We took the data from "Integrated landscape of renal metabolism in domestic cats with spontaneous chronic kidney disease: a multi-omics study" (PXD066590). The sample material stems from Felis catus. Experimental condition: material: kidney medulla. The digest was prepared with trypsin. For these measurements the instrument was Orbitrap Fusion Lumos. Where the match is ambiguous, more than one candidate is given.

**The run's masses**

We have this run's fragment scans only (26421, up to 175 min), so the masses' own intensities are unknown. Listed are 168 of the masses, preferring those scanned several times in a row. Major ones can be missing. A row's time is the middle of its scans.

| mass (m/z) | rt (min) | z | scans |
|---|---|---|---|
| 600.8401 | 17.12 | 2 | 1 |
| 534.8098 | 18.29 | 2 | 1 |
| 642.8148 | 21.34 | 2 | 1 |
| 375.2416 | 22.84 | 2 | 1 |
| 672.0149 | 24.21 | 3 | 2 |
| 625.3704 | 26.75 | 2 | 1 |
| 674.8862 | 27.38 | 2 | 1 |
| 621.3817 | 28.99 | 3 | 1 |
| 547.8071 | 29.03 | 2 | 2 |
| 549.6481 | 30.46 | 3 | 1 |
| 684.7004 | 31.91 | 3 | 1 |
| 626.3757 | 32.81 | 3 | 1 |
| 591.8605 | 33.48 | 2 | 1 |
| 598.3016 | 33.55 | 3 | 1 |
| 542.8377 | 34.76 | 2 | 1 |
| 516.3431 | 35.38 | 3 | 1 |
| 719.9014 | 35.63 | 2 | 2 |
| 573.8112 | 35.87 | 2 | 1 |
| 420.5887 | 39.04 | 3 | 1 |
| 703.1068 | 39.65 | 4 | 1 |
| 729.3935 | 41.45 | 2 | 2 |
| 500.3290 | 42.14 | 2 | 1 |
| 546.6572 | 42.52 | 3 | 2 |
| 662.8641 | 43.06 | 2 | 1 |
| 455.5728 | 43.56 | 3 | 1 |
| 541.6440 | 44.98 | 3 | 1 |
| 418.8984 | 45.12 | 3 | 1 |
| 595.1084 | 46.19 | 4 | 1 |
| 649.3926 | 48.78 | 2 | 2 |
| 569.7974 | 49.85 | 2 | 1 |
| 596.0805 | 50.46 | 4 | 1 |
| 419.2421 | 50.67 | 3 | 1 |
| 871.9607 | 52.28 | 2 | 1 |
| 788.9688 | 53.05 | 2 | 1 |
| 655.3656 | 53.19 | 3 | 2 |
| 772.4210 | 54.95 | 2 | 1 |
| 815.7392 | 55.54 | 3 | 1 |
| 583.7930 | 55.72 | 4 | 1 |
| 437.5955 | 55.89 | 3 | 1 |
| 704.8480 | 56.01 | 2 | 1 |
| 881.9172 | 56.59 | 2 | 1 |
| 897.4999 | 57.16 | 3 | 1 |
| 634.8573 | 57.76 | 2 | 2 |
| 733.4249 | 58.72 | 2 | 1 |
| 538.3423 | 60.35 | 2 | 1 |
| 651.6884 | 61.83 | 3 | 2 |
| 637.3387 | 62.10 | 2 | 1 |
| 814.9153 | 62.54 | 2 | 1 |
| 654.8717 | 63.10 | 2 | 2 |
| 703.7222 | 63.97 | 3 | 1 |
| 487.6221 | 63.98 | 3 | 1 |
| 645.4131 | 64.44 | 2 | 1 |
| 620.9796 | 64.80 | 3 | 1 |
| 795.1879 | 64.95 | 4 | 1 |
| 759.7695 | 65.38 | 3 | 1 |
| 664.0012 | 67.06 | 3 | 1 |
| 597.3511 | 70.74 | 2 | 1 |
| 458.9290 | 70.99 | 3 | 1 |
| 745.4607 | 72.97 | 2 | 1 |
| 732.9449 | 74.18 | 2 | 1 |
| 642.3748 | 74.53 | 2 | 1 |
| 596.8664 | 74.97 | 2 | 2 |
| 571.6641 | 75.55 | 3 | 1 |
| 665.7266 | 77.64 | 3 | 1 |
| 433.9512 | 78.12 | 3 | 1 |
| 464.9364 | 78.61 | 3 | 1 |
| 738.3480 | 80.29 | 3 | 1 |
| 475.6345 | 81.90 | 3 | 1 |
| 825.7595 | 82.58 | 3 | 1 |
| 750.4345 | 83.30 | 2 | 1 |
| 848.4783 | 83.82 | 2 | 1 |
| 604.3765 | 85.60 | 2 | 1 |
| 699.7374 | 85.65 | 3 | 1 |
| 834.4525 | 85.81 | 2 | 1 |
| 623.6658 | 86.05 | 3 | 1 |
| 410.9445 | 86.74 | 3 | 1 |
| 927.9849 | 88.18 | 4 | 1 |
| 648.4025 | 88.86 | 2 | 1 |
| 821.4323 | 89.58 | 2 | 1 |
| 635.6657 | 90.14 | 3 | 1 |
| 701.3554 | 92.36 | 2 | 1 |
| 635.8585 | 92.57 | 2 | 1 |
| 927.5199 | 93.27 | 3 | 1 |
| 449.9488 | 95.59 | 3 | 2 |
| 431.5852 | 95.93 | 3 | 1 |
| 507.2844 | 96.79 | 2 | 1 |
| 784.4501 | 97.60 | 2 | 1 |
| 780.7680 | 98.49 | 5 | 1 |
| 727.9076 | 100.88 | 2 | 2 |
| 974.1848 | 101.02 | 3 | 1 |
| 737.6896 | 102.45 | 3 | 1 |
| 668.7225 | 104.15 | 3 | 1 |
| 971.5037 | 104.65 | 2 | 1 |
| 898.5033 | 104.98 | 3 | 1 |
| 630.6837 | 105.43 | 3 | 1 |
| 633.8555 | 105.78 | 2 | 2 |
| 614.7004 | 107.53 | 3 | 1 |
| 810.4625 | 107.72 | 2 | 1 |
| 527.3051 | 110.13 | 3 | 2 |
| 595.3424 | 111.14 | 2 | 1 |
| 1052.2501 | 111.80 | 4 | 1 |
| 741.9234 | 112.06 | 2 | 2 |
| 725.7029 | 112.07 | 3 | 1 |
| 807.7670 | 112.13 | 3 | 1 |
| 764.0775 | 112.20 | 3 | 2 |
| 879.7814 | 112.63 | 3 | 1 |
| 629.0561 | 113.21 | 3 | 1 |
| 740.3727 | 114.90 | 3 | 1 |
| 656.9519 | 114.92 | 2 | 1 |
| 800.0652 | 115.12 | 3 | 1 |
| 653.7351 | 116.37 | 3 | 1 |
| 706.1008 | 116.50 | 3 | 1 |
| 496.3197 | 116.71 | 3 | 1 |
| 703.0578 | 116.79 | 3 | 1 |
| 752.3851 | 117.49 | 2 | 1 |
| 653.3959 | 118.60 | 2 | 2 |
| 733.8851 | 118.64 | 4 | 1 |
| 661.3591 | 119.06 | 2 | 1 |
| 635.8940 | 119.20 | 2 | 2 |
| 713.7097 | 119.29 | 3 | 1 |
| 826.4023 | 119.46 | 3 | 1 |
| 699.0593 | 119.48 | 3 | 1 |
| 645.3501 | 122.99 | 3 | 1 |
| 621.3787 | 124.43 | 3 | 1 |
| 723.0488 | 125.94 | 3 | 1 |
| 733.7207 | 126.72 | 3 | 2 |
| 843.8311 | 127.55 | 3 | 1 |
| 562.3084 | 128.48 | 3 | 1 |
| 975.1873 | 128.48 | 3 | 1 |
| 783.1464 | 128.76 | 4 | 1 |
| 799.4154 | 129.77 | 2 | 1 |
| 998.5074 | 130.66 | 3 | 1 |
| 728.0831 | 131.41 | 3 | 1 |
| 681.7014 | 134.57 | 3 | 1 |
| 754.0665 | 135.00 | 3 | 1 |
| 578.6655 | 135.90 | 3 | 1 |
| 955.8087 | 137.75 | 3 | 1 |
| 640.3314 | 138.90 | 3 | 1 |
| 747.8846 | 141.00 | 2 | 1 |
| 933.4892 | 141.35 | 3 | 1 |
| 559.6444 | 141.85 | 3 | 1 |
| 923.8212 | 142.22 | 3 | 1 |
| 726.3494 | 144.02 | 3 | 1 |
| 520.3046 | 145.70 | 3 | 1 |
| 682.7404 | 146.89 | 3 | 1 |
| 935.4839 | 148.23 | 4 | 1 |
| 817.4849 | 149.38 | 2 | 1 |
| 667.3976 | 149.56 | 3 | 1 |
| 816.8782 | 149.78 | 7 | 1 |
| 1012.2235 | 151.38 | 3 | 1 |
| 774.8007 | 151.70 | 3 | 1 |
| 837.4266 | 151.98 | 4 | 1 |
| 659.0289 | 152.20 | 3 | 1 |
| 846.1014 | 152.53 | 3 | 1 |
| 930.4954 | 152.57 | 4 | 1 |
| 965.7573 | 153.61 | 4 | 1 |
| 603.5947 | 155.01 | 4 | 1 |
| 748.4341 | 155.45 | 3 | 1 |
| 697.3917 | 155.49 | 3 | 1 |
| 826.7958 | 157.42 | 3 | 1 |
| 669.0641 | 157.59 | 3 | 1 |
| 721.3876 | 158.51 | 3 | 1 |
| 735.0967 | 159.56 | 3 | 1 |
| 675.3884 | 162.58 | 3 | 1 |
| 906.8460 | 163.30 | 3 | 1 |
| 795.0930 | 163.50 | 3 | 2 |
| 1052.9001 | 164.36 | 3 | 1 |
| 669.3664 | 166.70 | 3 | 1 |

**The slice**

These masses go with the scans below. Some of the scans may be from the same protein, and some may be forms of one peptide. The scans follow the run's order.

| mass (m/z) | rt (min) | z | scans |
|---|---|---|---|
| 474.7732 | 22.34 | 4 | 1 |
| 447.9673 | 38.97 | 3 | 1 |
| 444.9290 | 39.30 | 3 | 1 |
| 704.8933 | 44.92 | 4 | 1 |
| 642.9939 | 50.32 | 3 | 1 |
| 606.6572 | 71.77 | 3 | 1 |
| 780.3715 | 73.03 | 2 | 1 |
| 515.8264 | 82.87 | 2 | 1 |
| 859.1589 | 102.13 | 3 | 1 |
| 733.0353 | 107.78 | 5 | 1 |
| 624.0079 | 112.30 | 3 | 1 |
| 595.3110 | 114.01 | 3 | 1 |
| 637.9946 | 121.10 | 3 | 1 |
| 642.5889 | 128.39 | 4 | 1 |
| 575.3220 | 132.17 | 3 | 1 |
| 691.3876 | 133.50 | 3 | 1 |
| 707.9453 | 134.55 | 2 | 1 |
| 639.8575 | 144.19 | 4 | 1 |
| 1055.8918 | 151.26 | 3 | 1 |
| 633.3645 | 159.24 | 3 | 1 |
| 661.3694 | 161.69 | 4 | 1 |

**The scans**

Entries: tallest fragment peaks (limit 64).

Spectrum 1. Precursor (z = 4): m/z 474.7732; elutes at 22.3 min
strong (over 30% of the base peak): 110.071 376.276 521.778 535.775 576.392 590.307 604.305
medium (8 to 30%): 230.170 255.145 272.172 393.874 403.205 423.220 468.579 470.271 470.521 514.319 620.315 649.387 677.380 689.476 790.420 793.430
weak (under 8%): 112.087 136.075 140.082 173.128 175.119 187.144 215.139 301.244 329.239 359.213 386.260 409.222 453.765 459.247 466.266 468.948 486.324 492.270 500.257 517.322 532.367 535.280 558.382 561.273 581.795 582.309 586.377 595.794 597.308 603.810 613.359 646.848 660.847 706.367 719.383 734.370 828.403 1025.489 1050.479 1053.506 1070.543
Sequence: (tmt)-EDSQRPGAHLTVK(tmt) - high, 99%
Source protein: RRM domain-containing protein (HNRNPA1, A0ABI7ZTH1)
Peaks accounted for:
110.071	immonium H
112.087	immonium R-NH3
187.144	internal LT-CO
215.139	internal LT
230.170	intact tag
359.213	b1+
376.276	y1+
403.205	b9+++
423.220	b5++
470.271	p-H2O++++
470.521	p-NH3++++
500.257	b7++
517.322	y8-H2O++
535.775	b8++
558.382	y3-H2O+
561.273	b3+
576.392	y3+
595.794	b9-NH3++
604.305	b9++
660.847	b10++
689.476	y4+
828.403	b5-NH3+
1070.543	b8+

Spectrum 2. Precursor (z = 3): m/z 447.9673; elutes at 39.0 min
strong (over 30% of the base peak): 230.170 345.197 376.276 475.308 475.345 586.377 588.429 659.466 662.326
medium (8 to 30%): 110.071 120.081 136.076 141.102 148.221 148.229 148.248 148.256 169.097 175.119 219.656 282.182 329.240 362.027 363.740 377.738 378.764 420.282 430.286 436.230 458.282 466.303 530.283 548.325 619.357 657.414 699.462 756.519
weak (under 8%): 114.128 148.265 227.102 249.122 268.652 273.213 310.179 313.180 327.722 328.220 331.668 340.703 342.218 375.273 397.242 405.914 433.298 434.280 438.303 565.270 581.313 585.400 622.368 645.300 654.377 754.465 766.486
Sequence: (tmt)-TLNPVLVK(tmt) - fairly high, 90%
Source protein: STAS domain-containing protein (SLC26A2, A0ABI7Z148)
Peaks accounted for:
230.170	intact tag
376.276	y1+
475.345	y2+
588.429	y3+
754.465	b5+

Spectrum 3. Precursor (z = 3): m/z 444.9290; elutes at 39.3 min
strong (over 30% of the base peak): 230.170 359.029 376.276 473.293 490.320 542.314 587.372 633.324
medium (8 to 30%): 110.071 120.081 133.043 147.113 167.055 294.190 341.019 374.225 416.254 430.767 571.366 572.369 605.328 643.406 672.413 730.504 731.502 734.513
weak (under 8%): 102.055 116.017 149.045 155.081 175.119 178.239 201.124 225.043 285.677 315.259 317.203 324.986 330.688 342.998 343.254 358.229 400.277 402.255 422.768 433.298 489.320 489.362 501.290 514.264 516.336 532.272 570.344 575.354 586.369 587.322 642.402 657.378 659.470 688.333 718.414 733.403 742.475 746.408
Sequence: (tmt)-SGVC(cam)IPNK(tmt) - high, 99%
Source protein: Acrosin (CFI, A0ABI7ZBP8)
Peaks accounted for:
133.043	immonium C(cam)
230.170	intact tag
285.677	y3-NH3++
294.190	y3++
317.203	b1+
374.225	b2+
376.276	y1+
473.293	b3+
490.320	y2+
570.344	y3-NH3+
587.372	y3+
605.328	a4+
633.324	b4+
718.414	a5+
746.408	b5+

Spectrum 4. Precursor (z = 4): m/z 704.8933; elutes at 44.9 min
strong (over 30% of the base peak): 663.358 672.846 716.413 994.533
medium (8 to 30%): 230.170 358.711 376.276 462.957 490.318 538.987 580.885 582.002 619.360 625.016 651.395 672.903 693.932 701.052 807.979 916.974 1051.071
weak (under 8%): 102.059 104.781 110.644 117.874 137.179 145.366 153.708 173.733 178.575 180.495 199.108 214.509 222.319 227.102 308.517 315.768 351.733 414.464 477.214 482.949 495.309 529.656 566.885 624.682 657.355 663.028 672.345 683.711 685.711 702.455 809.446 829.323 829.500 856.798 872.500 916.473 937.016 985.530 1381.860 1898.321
Sequence: (tmt)-K(tmt)DTK(tmt)PEPMEEDLPENK(tmt) - high, 99%
Source protein: Stress-induced-phosphoprotein 1 (STIP1, A0ABI8AM07)
Peaks accounted for:
199.108	internal PE-CO
227.102	internal PE
230.170	intact tag
351.733	b2++
358.711	y4++
376.276	y1+
462.957	b6+++
490.318	y2+
495.309	b7+++
538.987	b8+++
580.885	b4++
582.002	b9+++
619.360	y3+
625.016	b10+++
663.358	b11+++
693.932	b6++
701.052	b12+++
702.455	b2+
716.413	y4+
807.979	b8++
829.500	y5+
872.500	b9++
937.016	b10++
985.530	b11-H2O++
994.533	b11++
1051.071	b12++

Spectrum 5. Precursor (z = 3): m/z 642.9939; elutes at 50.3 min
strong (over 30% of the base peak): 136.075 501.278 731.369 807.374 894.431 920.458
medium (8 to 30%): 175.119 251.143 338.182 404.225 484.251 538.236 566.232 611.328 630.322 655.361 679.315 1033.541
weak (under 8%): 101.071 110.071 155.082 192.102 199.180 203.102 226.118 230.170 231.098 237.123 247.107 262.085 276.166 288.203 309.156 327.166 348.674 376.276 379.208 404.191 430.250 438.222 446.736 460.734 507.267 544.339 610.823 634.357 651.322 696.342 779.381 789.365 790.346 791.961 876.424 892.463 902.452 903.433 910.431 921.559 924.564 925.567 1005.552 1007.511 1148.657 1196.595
Sequence: DGQQHIQLLYTEPGATR - high, 99%
Source protein: Thrombospondin-like N-terminal domain-containing protein (COL18A1, A0ABI7ZPG2)
Peaks accounted for:
101.071	immonium Q
110.071	immonium H
136.075	immonium Y
155.082	internal PG
175.119	y1+
203.102	internal TE-CO
226.118	internal PGA
231.098	internal TE
251.143	y5++
276.166	y2+
327.166	internal PGAT
379.208	internal QHI
404.191	b7++
404.225	y4+
460.734	b8++
484.251	y5-NH3+
501.278	y5+
507.267	internal QQHI
538.236	a5+
566.232	b5+
630.322	y6+
651.322	a6+
679.315	b6+
731.369	y7+
779.381	a7+
789.365	b7-H2O+
790.346	b7-NH3+
807.374	b7+
876.424	y8-H2O+
892.463	a8+
894.431	y8+
902.452	b8-H2O+
903.433	b8-NH3+
920.458	b8+
1005.552	a9+
1007.511	y9+
1033.541	b9+
1196.595	b10+

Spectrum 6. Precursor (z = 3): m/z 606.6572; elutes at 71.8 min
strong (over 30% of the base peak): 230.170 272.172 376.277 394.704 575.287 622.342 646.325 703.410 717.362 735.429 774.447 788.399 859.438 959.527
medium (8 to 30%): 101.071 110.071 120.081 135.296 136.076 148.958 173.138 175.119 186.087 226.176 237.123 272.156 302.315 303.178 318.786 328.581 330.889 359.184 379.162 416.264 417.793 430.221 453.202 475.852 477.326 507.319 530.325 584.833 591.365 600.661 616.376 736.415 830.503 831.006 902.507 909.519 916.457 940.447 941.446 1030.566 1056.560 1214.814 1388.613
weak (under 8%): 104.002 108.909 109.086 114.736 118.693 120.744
Sequence: (tmt)-TEDAAAAGQASSLLAGR - high, 99%
Source protein: Thrombospondin-like N-terminal domain-containing protein (COL18A1, A0ABI7ZPG2)
Peaks accounted for:
101.071	immonium Q
175.119	y1+
186.087	internal GQ
230.170	intact tag
303.178	y3+
416.264	y4+
575.287	b3+
616.376	y6+
622.342	y14++
646.325	b4+
703.410	y7+
717.362	b5+
774.447	y8+
788.399	b6+
859.438	b7+
902.507	y9+
916.457	b8+
959.527	y10+
1030.566	y11+

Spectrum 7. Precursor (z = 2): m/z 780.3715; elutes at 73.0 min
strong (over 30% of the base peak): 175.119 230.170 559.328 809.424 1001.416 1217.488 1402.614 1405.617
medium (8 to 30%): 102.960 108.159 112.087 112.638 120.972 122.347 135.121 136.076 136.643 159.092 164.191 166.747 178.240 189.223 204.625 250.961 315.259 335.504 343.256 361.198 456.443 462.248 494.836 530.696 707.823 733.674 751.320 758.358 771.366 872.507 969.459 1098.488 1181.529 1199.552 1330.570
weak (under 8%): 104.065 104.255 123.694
Sequence: (tmt)-LTDSYC(cam)ETWR - high, 99%
Source protein: Thrombospondin-like N-terminal domain-containing protein (COL18A1, A0ABI7ZPG2)
Peaks accounted for:
112.087	immonium R-NH3
136.076	immonium Y
159.092	immonium W
175.119	y1+
230.170	intact tag
315.259	a1+
343.256	b1+
361.198	y2+
462.248	y3+
559.328	b3+
751.320	y5+
771.366	p-H2O++
809.424	b5+
969.459	b6+
1001.416	y7+
1098.488	b7+
1181.529	b8-H2O+
1199.552	b8+
1217.488	y9+

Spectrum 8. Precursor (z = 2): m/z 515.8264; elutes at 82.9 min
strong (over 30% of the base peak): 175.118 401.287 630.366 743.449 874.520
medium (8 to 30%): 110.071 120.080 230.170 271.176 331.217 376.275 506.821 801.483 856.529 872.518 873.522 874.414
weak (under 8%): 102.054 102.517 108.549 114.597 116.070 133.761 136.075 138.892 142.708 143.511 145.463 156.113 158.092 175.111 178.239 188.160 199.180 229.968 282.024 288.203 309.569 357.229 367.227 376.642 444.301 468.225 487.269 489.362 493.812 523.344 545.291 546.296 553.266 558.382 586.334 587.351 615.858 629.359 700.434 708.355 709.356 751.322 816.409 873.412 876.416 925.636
Sequence: (tmt)-TIADIIR - low, 45% or none of these - low, 55%
Source protein: T-complex protein 1 subunit gamma (CCT3, A0ABI7XF76), if the peptide is right
Peaks accounted for:
158.092	y1-NH3+
175.118	y1+
230.170	intact tag
271.176	y2-NH3+
288.203	y2+
331.217	b1+
401.287	y3+
444.301	b2+
506.821	p-H2O++
587.351	y5+
630.366	b4+
700.434	y6+
743.449	b5+
856.529	b6+

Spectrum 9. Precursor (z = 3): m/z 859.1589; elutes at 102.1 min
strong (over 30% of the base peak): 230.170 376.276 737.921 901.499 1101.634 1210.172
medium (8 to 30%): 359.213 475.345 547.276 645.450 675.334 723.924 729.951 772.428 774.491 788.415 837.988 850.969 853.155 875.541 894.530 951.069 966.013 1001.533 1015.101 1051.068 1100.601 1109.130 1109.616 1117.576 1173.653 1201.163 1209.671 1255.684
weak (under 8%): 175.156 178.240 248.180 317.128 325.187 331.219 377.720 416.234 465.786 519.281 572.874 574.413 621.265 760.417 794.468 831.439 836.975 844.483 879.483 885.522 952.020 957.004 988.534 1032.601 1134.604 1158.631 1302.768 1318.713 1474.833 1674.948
Sequence: (tmt)-EGMQLISEK(tmt)PETEAVVK(tmt) - high, 99%
Source protein: Spectrin beta chain (SPTBN1, A0ABI7VRP5)
Peaks accounted for:
230.170	intact tag
317.128	internal GMQ
331.219	a1+
359.213	b1+
376.276	y1+
416.234	b2+
475.345	y2+
519.281	a3+
547.276	b3+
574.413	y3+
645.450	y4+
675.334	b4+
729.951	y9++
737.921	b9++
774.491	y5+
788.415	b5+
794.468	y10++
837.988	y11++
850.969	b11++
853.155	p-H2O+++
875.541	y6+
885.522	y12-H2O++
894.530	y12++
901.499	b6+
951.069	y13++
957.004	b13-H2O++
966.013	b13++
988.534	b7+
1001.533	b14++
1015.101	y14++
1051.068	b15++
1100.601	b16++
1101.634	y8+
1109.130	y16++
1117.576	b8+
1474.833	b9+

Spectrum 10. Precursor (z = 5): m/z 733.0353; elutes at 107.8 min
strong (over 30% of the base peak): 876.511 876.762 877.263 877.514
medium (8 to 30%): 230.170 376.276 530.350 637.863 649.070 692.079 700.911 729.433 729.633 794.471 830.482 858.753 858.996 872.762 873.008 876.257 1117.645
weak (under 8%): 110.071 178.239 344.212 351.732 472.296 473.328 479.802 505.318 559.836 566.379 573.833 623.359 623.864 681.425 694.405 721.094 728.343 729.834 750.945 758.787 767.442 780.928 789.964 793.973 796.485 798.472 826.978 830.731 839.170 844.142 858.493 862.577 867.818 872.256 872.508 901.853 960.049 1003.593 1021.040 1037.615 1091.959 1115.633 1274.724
Sequence: (tmt)-IEK(tmt)EGMQLISEK(tmt)PETEAVVK(tmt)EK(tmt) - high, 99%
Source protein: Spectrin beta chain (SPTBN1, A0ABI7VRP5)
Peaks accounted for:
230.170	intact tag
376.276	y1+
472.296	b2+
479.802	b4++
505.318	y2+
566.379	y6++
573.833	b6++
637.863	b7++
649.070	y11+++
681.425	y8++
692.079	b12+++
694.405	b8++
721.094	y13+++
729.433	p-H2O^5
729.633	p-NH3^5
729.834	p-NH3^5 13C
750.945	b9++
758.787	y14+++
767.442	b14+++
796.485	y15+++
839.170	y16+++
844.142	b16+++
862.577	y3+
867.818	b17+++
901.853	y18+++
1037.615	b12++
1274.724	b7+

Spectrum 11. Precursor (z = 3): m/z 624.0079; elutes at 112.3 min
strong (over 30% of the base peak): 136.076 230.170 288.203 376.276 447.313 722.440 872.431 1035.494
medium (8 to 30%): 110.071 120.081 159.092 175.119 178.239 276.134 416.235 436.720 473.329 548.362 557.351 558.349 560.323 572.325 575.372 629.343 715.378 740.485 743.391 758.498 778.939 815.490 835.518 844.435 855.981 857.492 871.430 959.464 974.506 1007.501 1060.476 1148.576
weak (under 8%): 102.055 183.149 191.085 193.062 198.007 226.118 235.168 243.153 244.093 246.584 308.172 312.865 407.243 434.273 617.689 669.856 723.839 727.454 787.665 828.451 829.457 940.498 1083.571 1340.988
Sequence: (tmt)-LNDGNEYLFQAK(tmt) - high, 99%
Source protein: Spectrin beta chain (SPTBN1, A0ABI7VRP5)
Peaks accounted for:
102.055	immonium E
120.081	immonium F
136.076	immonium Y
230.170	intact tag
244.093	internal NE
276.134	internal FQ
376.276	y1+
447.313	y2+
558.349	y3-NH3+
572.325	b3+
575.372	y3+
629.343	b4+
722.440	y4+
743.391	b5+
835.518	y5+
844.435	a6+
872.431	b6+
1007.501	a7+
1035.494	b7+
1148.576	b8+

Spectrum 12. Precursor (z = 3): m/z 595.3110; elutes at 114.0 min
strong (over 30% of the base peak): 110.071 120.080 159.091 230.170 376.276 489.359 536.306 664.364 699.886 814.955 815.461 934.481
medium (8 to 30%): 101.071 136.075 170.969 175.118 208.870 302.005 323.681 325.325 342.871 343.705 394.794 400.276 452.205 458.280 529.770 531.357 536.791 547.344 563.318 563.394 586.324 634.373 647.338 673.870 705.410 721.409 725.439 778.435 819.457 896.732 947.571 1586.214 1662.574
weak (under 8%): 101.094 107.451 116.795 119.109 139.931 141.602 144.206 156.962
Sequence: (tmt)-GLFSANDWQC(cam)K(tmt) - high, 99%
Source protein: Zinc finger Ran-binding domain-containing protein 2 (ZRANB2, A0ABI7Y6X3)
Peaks accounted for:
101.071	immonium Q
120.080	immonium F
159.091	immonium W
230.170	intact tag
376.276	y1+
400.276	b2+
536.306	y2+
547.344	b3+
634.373	b4+
647.338	y3-NH3+
664.364	y3+
705.410	b5+
819.457	b6+
934.481	b7+

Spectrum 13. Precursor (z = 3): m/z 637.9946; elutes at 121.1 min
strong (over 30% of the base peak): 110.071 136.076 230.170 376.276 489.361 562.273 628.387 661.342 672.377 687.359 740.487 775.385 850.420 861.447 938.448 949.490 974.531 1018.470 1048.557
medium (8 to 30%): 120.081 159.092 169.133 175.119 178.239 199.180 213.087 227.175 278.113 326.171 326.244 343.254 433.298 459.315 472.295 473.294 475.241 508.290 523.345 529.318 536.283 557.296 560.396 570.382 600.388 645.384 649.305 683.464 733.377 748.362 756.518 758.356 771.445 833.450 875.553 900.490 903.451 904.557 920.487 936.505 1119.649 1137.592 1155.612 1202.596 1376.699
Sequence: LDGLHPDLIYNVSWNR - high, 99%
Source protein: Coronin (CORO1B, A0ABI8A6A9)
Peaks accounted for:
110.071	immonium H
136.076	immonium Y
159.092	immonium W
175.119	y1+
326.171	internal PDL
475.241	y3+
508.290	a5+
536.283	b5+
562.273	y4+
661.342	y5+
748.362	b7+
758.356	y6-NH3+
775.385	y6+
833.450	a8+
861.447	b8+
938.448	y7+
974.531	b9+
1137.592	b10+
1376.699	y11+

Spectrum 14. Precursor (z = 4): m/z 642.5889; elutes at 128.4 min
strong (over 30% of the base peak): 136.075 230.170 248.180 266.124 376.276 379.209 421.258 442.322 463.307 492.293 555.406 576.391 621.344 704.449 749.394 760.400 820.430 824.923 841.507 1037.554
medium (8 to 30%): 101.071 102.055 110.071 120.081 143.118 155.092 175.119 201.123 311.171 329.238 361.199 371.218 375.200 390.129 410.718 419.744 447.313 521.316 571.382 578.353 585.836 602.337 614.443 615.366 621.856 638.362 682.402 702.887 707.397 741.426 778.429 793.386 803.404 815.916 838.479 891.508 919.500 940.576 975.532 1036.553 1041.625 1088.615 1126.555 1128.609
Sequence: HQILEQAVEDYAETVHQLSK(tmt) - high, 99%
Source protein: Spectrin beta chain (SPTBN1, A0ABI7VRP5)
Peaks accounted for:
101.071	immonium Q
102.055	immonium E
110.071	immonium H
136.075	immonium Y
201.123	internal TV
230.170	intact tag
266.124	b2+
311.171	b5++
361.199	b3-H2O+
375.200	b6++
376.276	y1+
379.209	b3+
410.718	b7++
421.258	y5++
463.307	y2+
492.293	b4+
521.316	y7++
576.391	y3+
585.836	y8++
702.887	y10++
704.449	y4+
749.394	b6+
760.400	y11++
803.404	b7-NH3+
815.916	y12-H2O++
820.430	b7+
824.923	y12++
841.507	y5+
891.508	a8+
919.500	b8+
940.576	y6+
1041.625	y7+

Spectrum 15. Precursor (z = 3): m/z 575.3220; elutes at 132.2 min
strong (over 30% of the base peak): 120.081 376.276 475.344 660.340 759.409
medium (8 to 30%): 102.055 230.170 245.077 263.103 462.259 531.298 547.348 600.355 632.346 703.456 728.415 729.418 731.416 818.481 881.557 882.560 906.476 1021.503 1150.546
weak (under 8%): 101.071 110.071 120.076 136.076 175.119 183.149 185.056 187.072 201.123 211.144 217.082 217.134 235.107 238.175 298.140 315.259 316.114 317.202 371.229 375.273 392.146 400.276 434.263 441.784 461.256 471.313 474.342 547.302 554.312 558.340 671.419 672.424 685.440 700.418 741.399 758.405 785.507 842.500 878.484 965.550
Sequence: (tmt)-SVDEVFDEVVK(tmt) - high, 99%
Source protein: UMP-CMP kinase (CMPK1, A0ABI7ZKT1)
Peaks accounted for:
102.055	immonium E
120.081	immonium F
217.082	internal DE-CO
230.170	intact tag
235.107	internal FD-CO
238.175	y2++
245.077	internal DE
263.103	internal FD
317.202	b1+
376.276	y1+
392.146	internal FDE
475.344	y2+
531.298	b3+
632.346	a4+
660.340	b4+
685.440	y4-H2O+
703.456	y4+
731.416	a5+
741.399	b5-H2O+
759.409	b5+
818.481	y5+
878.484	a6+
906.476	b6+
965.550	y6+
1021.503	b7+
1150.546	b8+

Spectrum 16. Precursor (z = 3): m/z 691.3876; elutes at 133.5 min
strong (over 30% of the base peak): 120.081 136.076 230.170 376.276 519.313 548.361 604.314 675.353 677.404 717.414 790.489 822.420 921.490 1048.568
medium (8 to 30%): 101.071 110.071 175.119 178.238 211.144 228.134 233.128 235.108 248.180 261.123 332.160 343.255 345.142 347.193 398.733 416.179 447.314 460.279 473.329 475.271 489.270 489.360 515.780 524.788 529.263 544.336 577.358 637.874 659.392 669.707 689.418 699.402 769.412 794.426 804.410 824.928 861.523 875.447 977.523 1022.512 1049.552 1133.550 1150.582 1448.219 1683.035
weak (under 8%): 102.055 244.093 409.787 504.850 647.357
Sequence: (tmt)-AAFPTPYAYAIETAK(tmt) - high, 99%
Source protein: Acetylserotonin O-methyltransferase like (ASMTL, A0ABI7VV65)
Peaks accounted for:
102.055	immonium E
120.081	immonium F
136.076	immonium Y
230.170	intact tag
332.160	internal PYA
376.276	y1+
447.314	y2+
519.313	b3+
548.361	y3+
659.392	y4-H2O+
677.404	y4+
689.418	a5+
699.402	b5-H2O+
717.414	b5+
790.489	y5+
861.523	y6+
977.523	b7+
1048.568	b8+

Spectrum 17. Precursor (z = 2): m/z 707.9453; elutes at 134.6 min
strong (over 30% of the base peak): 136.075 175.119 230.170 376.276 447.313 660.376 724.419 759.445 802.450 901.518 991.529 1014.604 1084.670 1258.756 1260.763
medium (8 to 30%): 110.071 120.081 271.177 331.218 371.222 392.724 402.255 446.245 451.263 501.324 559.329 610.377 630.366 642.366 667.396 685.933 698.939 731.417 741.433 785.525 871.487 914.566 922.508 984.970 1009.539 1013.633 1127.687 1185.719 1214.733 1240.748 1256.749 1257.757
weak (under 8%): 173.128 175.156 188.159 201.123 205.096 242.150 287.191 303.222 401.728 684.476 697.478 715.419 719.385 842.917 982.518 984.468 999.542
Sequence: (tmt)-TAVETAVLLLR - high, 99%
Source protein: T-complex protein 1 subunit gamma (CCT3, A0ABI7XF76)
Peaks accounted for:
175.119	y1+
230.170	intact tag
271.177	y2-NH3+
303.222	a1+
331.218	b1+
402.255	b2+
501.324	b3+
630.366	b4+
684.476	y6+
698.939	p-H2O++
731.417	b5+
785.525	y7+
802.450	b6+
901.518	b7+
914.566	y8+
1013.633	y9+
1014.604	b8+
1084.670	y10+
1127.687	b9+

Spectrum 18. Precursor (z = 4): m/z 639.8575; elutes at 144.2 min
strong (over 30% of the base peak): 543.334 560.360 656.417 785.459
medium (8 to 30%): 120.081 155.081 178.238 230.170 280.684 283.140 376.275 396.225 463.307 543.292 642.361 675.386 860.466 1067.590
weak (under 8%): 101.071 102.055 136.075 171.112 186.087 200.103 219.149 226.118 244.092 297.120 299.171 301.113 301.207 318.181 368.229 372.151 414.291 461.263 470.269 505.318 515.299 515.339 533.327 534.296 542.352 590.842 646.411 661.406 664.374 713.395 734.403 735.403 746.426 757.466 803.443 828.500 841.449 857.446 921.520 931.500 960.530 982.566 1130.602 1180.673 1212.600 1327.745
Sequence: (tmt)-ALELEPGAGLFVAQAGGADPSK(tmt) - high, 99%
Source protein: Thrombospondin-like N-terminal domain-containing protein (COL18A1, A0ABI7ZPG2)
Peaks accounted for:
101.071	immonium Q
102.055	immonium E
120.081	immonium F
155.081	internal PG
171.112	internal GL
186.087	internal GAG
200.103	internal AQ
226.118	internal PGA
230.170	intact tag
244.092	internal GAD
280.684	y3++
283.140	internal PGAG
299.171	internal VAQ
301.113	internal GGAD
301.207	b1+
318.181	internal GLF
376.275	y1+
396.225	internal PGAGL
414.291	b2+
463.307	y2+
515.339	a3+
542.352	y3-H2O+
543.292	internal PGAGLF
543.334	b3+
560.360	y3+
656.417	b4+
675.386	y4+
746.426	y5+
757.466	a5+
785.459	b5+
803.443	y6+
860.466	y7+
921.520	b7-H2O+
931.500	y8+
1067.590	b9+
1130.602	y10+
1180.673	b10+
1327.745	b11+

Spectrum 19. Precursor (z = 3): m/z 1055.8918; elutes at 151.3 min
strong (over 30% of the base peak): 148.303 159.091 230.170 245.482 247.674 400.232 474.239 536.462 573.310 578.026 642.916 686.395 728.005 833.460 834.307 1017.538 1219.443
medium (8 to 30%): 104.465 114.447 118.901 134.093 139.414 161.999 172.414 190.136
Sequence: (tmt)-DEVLFPSWEALFSGSSEGQLK(tmt)PGAR - fairly high, 90%
Source protein: Thrombospondin-like N-terminal domain-containing protein (COL18A1, A0ABI7ZPG2)
Peaks accounted for:
159.091	immonium W
230.170	intact tag
400.232	y4+
474.239	b2+
573.310	b3+
686.395	b4+
833.460	b5+
1017.538	b7+

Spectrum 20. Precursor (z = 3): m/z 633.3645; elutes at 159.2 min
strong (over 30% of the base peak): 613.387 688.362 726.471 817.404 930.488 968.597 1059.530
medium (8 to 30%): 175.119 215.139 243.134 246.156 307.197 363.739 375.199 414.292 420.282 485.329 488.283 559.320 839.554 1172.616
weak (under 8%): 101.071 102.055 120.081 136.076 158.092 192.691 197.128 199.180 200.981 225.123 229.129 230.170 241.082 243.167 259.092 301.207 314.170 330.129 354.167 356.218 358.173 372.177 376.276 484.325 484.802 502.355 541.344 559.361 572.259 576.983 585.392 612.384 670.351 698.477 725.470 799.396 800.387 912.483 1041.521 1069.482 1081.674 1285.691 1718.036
Sequence: (tmt)-ALAQLLELEEALEAR - high, 99%
Source protein: CD93 molecule (CD93, A0ABI7VVP1)
Peaks accounted for:
101.071	immonium Q
102.055	immonium E
158.092	y1-NH3+
175.119	y1+
215.139	internal LE-CO
225.123	internal LE-H2O
229.129	y2-NH3+
230.170	intact tag
241.082	internal EE-H2O
243.134	internal LE
246.156	y2+
259.092	internal EE
301.207	b1+
314.170	internal EAL
330.129	internal EEA
354.167	internal ELE-H2O
356.218	internal LLE
358.173	y3-NH3+
372.177	internal ELE
375.199	y3+
414.292	b2+
485.329	b3+
488.283	y4+
559.320	y5+
585.392	a4+
613.387	b4+
670.351	y6-H2O+
688.362	y6+
698.477	a5+
726.471	b5+
799.396	y7-H2O+
817.404	y7+
839.554	b6+
912.483	y8-H2O+
930.488	y8+
968.597	b7+
1041.521	y9-H2O+
1059.530	y9+
1081.674	b8+
1172.616	y10+
1285.691	y11+

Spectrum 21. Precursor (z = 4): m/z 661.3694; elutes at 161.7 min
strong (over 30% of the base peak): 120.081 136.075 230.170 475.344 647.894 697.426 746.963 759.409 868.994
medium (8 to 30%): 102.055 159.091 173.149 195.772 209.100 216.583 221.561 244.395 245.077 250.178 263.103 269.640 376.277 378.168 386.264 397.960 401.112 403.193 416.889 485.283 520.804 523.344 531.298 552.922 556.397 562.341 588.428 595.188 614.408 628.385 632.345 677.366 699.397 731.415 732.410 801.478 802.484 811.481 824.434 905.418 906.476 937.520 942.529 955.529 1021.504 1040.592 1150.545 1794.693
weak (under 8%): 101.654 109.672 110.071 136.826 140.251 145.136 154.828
Relative to scan 15, the neutral mass is about 918.50 Da heavier. Recurring here: that scan's b3+, b5+, b6+, b7+ and b8+. Moved by the same mass, divided by the ion's charge: scan 15's y2++ to 697.426 (y8++ here).
Sequence: (tmt)-SVDEVFDEVVK(tmt)IFDK(tmt)EG - high, 99%
Source protein: UMP-CMP kinase (CMPK1, A0ABI7ZKT1)
Peaks accounted for:
102.055	immonium E
120.081	immonium F
230.170	intact tag
245.077	internal DE
263.103	internal FD
531.298	b3+
562.341	y3+
647.894	y7++
677.366	y4+
697.426	y8++
731.415	a5+
746.963	y9++
759.409	b5+
802.484	y10-H2O++
811.481	y10++
824.434	y5+
868.994	y11++
906.476	b6+
937.520	y6+
942.529	y12++
1021.504	b7+
1150.545	b8+

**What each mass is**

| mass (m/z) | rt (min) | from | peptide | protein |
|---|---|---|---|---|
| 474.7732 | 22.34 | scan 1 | (tmt)-EDSQRPGAHLTVK(tmt) | HNRNPA1 |
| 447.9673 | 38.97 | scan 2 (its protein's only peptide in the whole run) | (tmt)-TLNPVLVK(tmt) | SLC26A2 (rests on one peptide) |
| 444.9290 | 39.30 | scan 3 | (tmt)-SGVC(cam)IPNK(tmt) | CFI |
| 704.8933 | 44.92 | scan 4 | (tmt)-K(tmt)DTK(tmt)PEPMEEDLPENK(tmt) | STIP1 |
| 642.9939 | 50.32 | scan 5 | DGQQHIQLLYTEPGATR | COL18A1 |
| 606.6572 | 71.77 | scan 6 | (tmt)-TEDAAAAGQASSLLAGR | COL18A1 |
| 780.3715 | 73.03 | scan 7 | (tmt)-LTDSYC(cam)ETWR | COL18A1 |
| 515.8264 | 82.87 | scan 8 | (tmt)-TIADIIR (only a guess) | CCT3, if the peptide is right |
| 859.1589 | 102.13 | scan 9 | (tmt)-EGMQLISEK(tmt)PETEAVVK(tmt) | SPTBN1 |
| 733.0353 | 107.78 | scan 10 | (tmt)-IEK(tmt)EGMQLISEK(tmt)PETEAVVK(tmt)EK(tmt) | SPTBN1 |
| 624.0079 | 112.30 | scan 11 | (tmt)-LNDGNEYLFQAK(tmt) | SPTBN1 |
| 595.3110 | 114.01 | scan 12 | (tmt)-GLFSANDWQC(cam)K(tmt) | ZRANB2 |
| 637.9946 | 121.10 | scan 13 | LDGLHPDLIYNVSWNR | CORO1B |
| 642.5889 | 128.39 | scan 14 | HQILEQAVEDYAETVHQLSK(tmt) | SPTBN1 |
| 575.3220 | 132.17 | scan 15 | (tmt)-SVDEVFDEVVK(tmt) | CMPK1 |
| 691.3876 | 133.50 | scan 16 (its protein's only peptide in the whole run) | (tmt)-AAFPTPYAYAIETAK(tmt) | ASMTL (rests on one peptide) |
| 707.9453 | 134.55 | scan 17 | (tmt)-TAVETAVLLLR | CCT3 |
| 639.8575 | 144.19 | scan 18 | (tmt)-ALELEPGAGLFVAQAGGADPSK(tmt) | COL18A1 |
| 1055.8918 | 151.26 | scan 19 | (tmt)-DEVLFPSWEALFSGSSEGQLK(tmt)PGAR | COL18A1 |
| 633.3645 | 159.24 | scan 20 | (tmt)-ALAQLLELEEALEAR | CD93 |
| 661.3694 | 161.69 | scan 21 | (tmt)-SVDEVFDEVVK(tmt)IFDK(tmt)EG | CMPK1 |

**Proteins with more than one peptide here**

- Scans 5, 6, 7, 18 and 19: 5 peptides of Thrombospondin-like N-terminal domain-containing protein (COL18A1, A0ABI7ZPG2). These scans cover residues 316-332, 380-401, 1383-1407 and 1438-1464 of its 1492 residues.
- Scans 9, 10, 11 and 14: 4 peptides of Spectrin beta chain (SPTBN1, A0ABI7VRP5). These scans cover residues 1320-1341, 1621-1640 and 2266-2277 of its 2351 residues.
- Scans 15 and 21: 2 peptides of UMP-CMP kinase (CMPK1, A0ABI7ZKT1). These scans cover residues 212-228 of its 228 residues.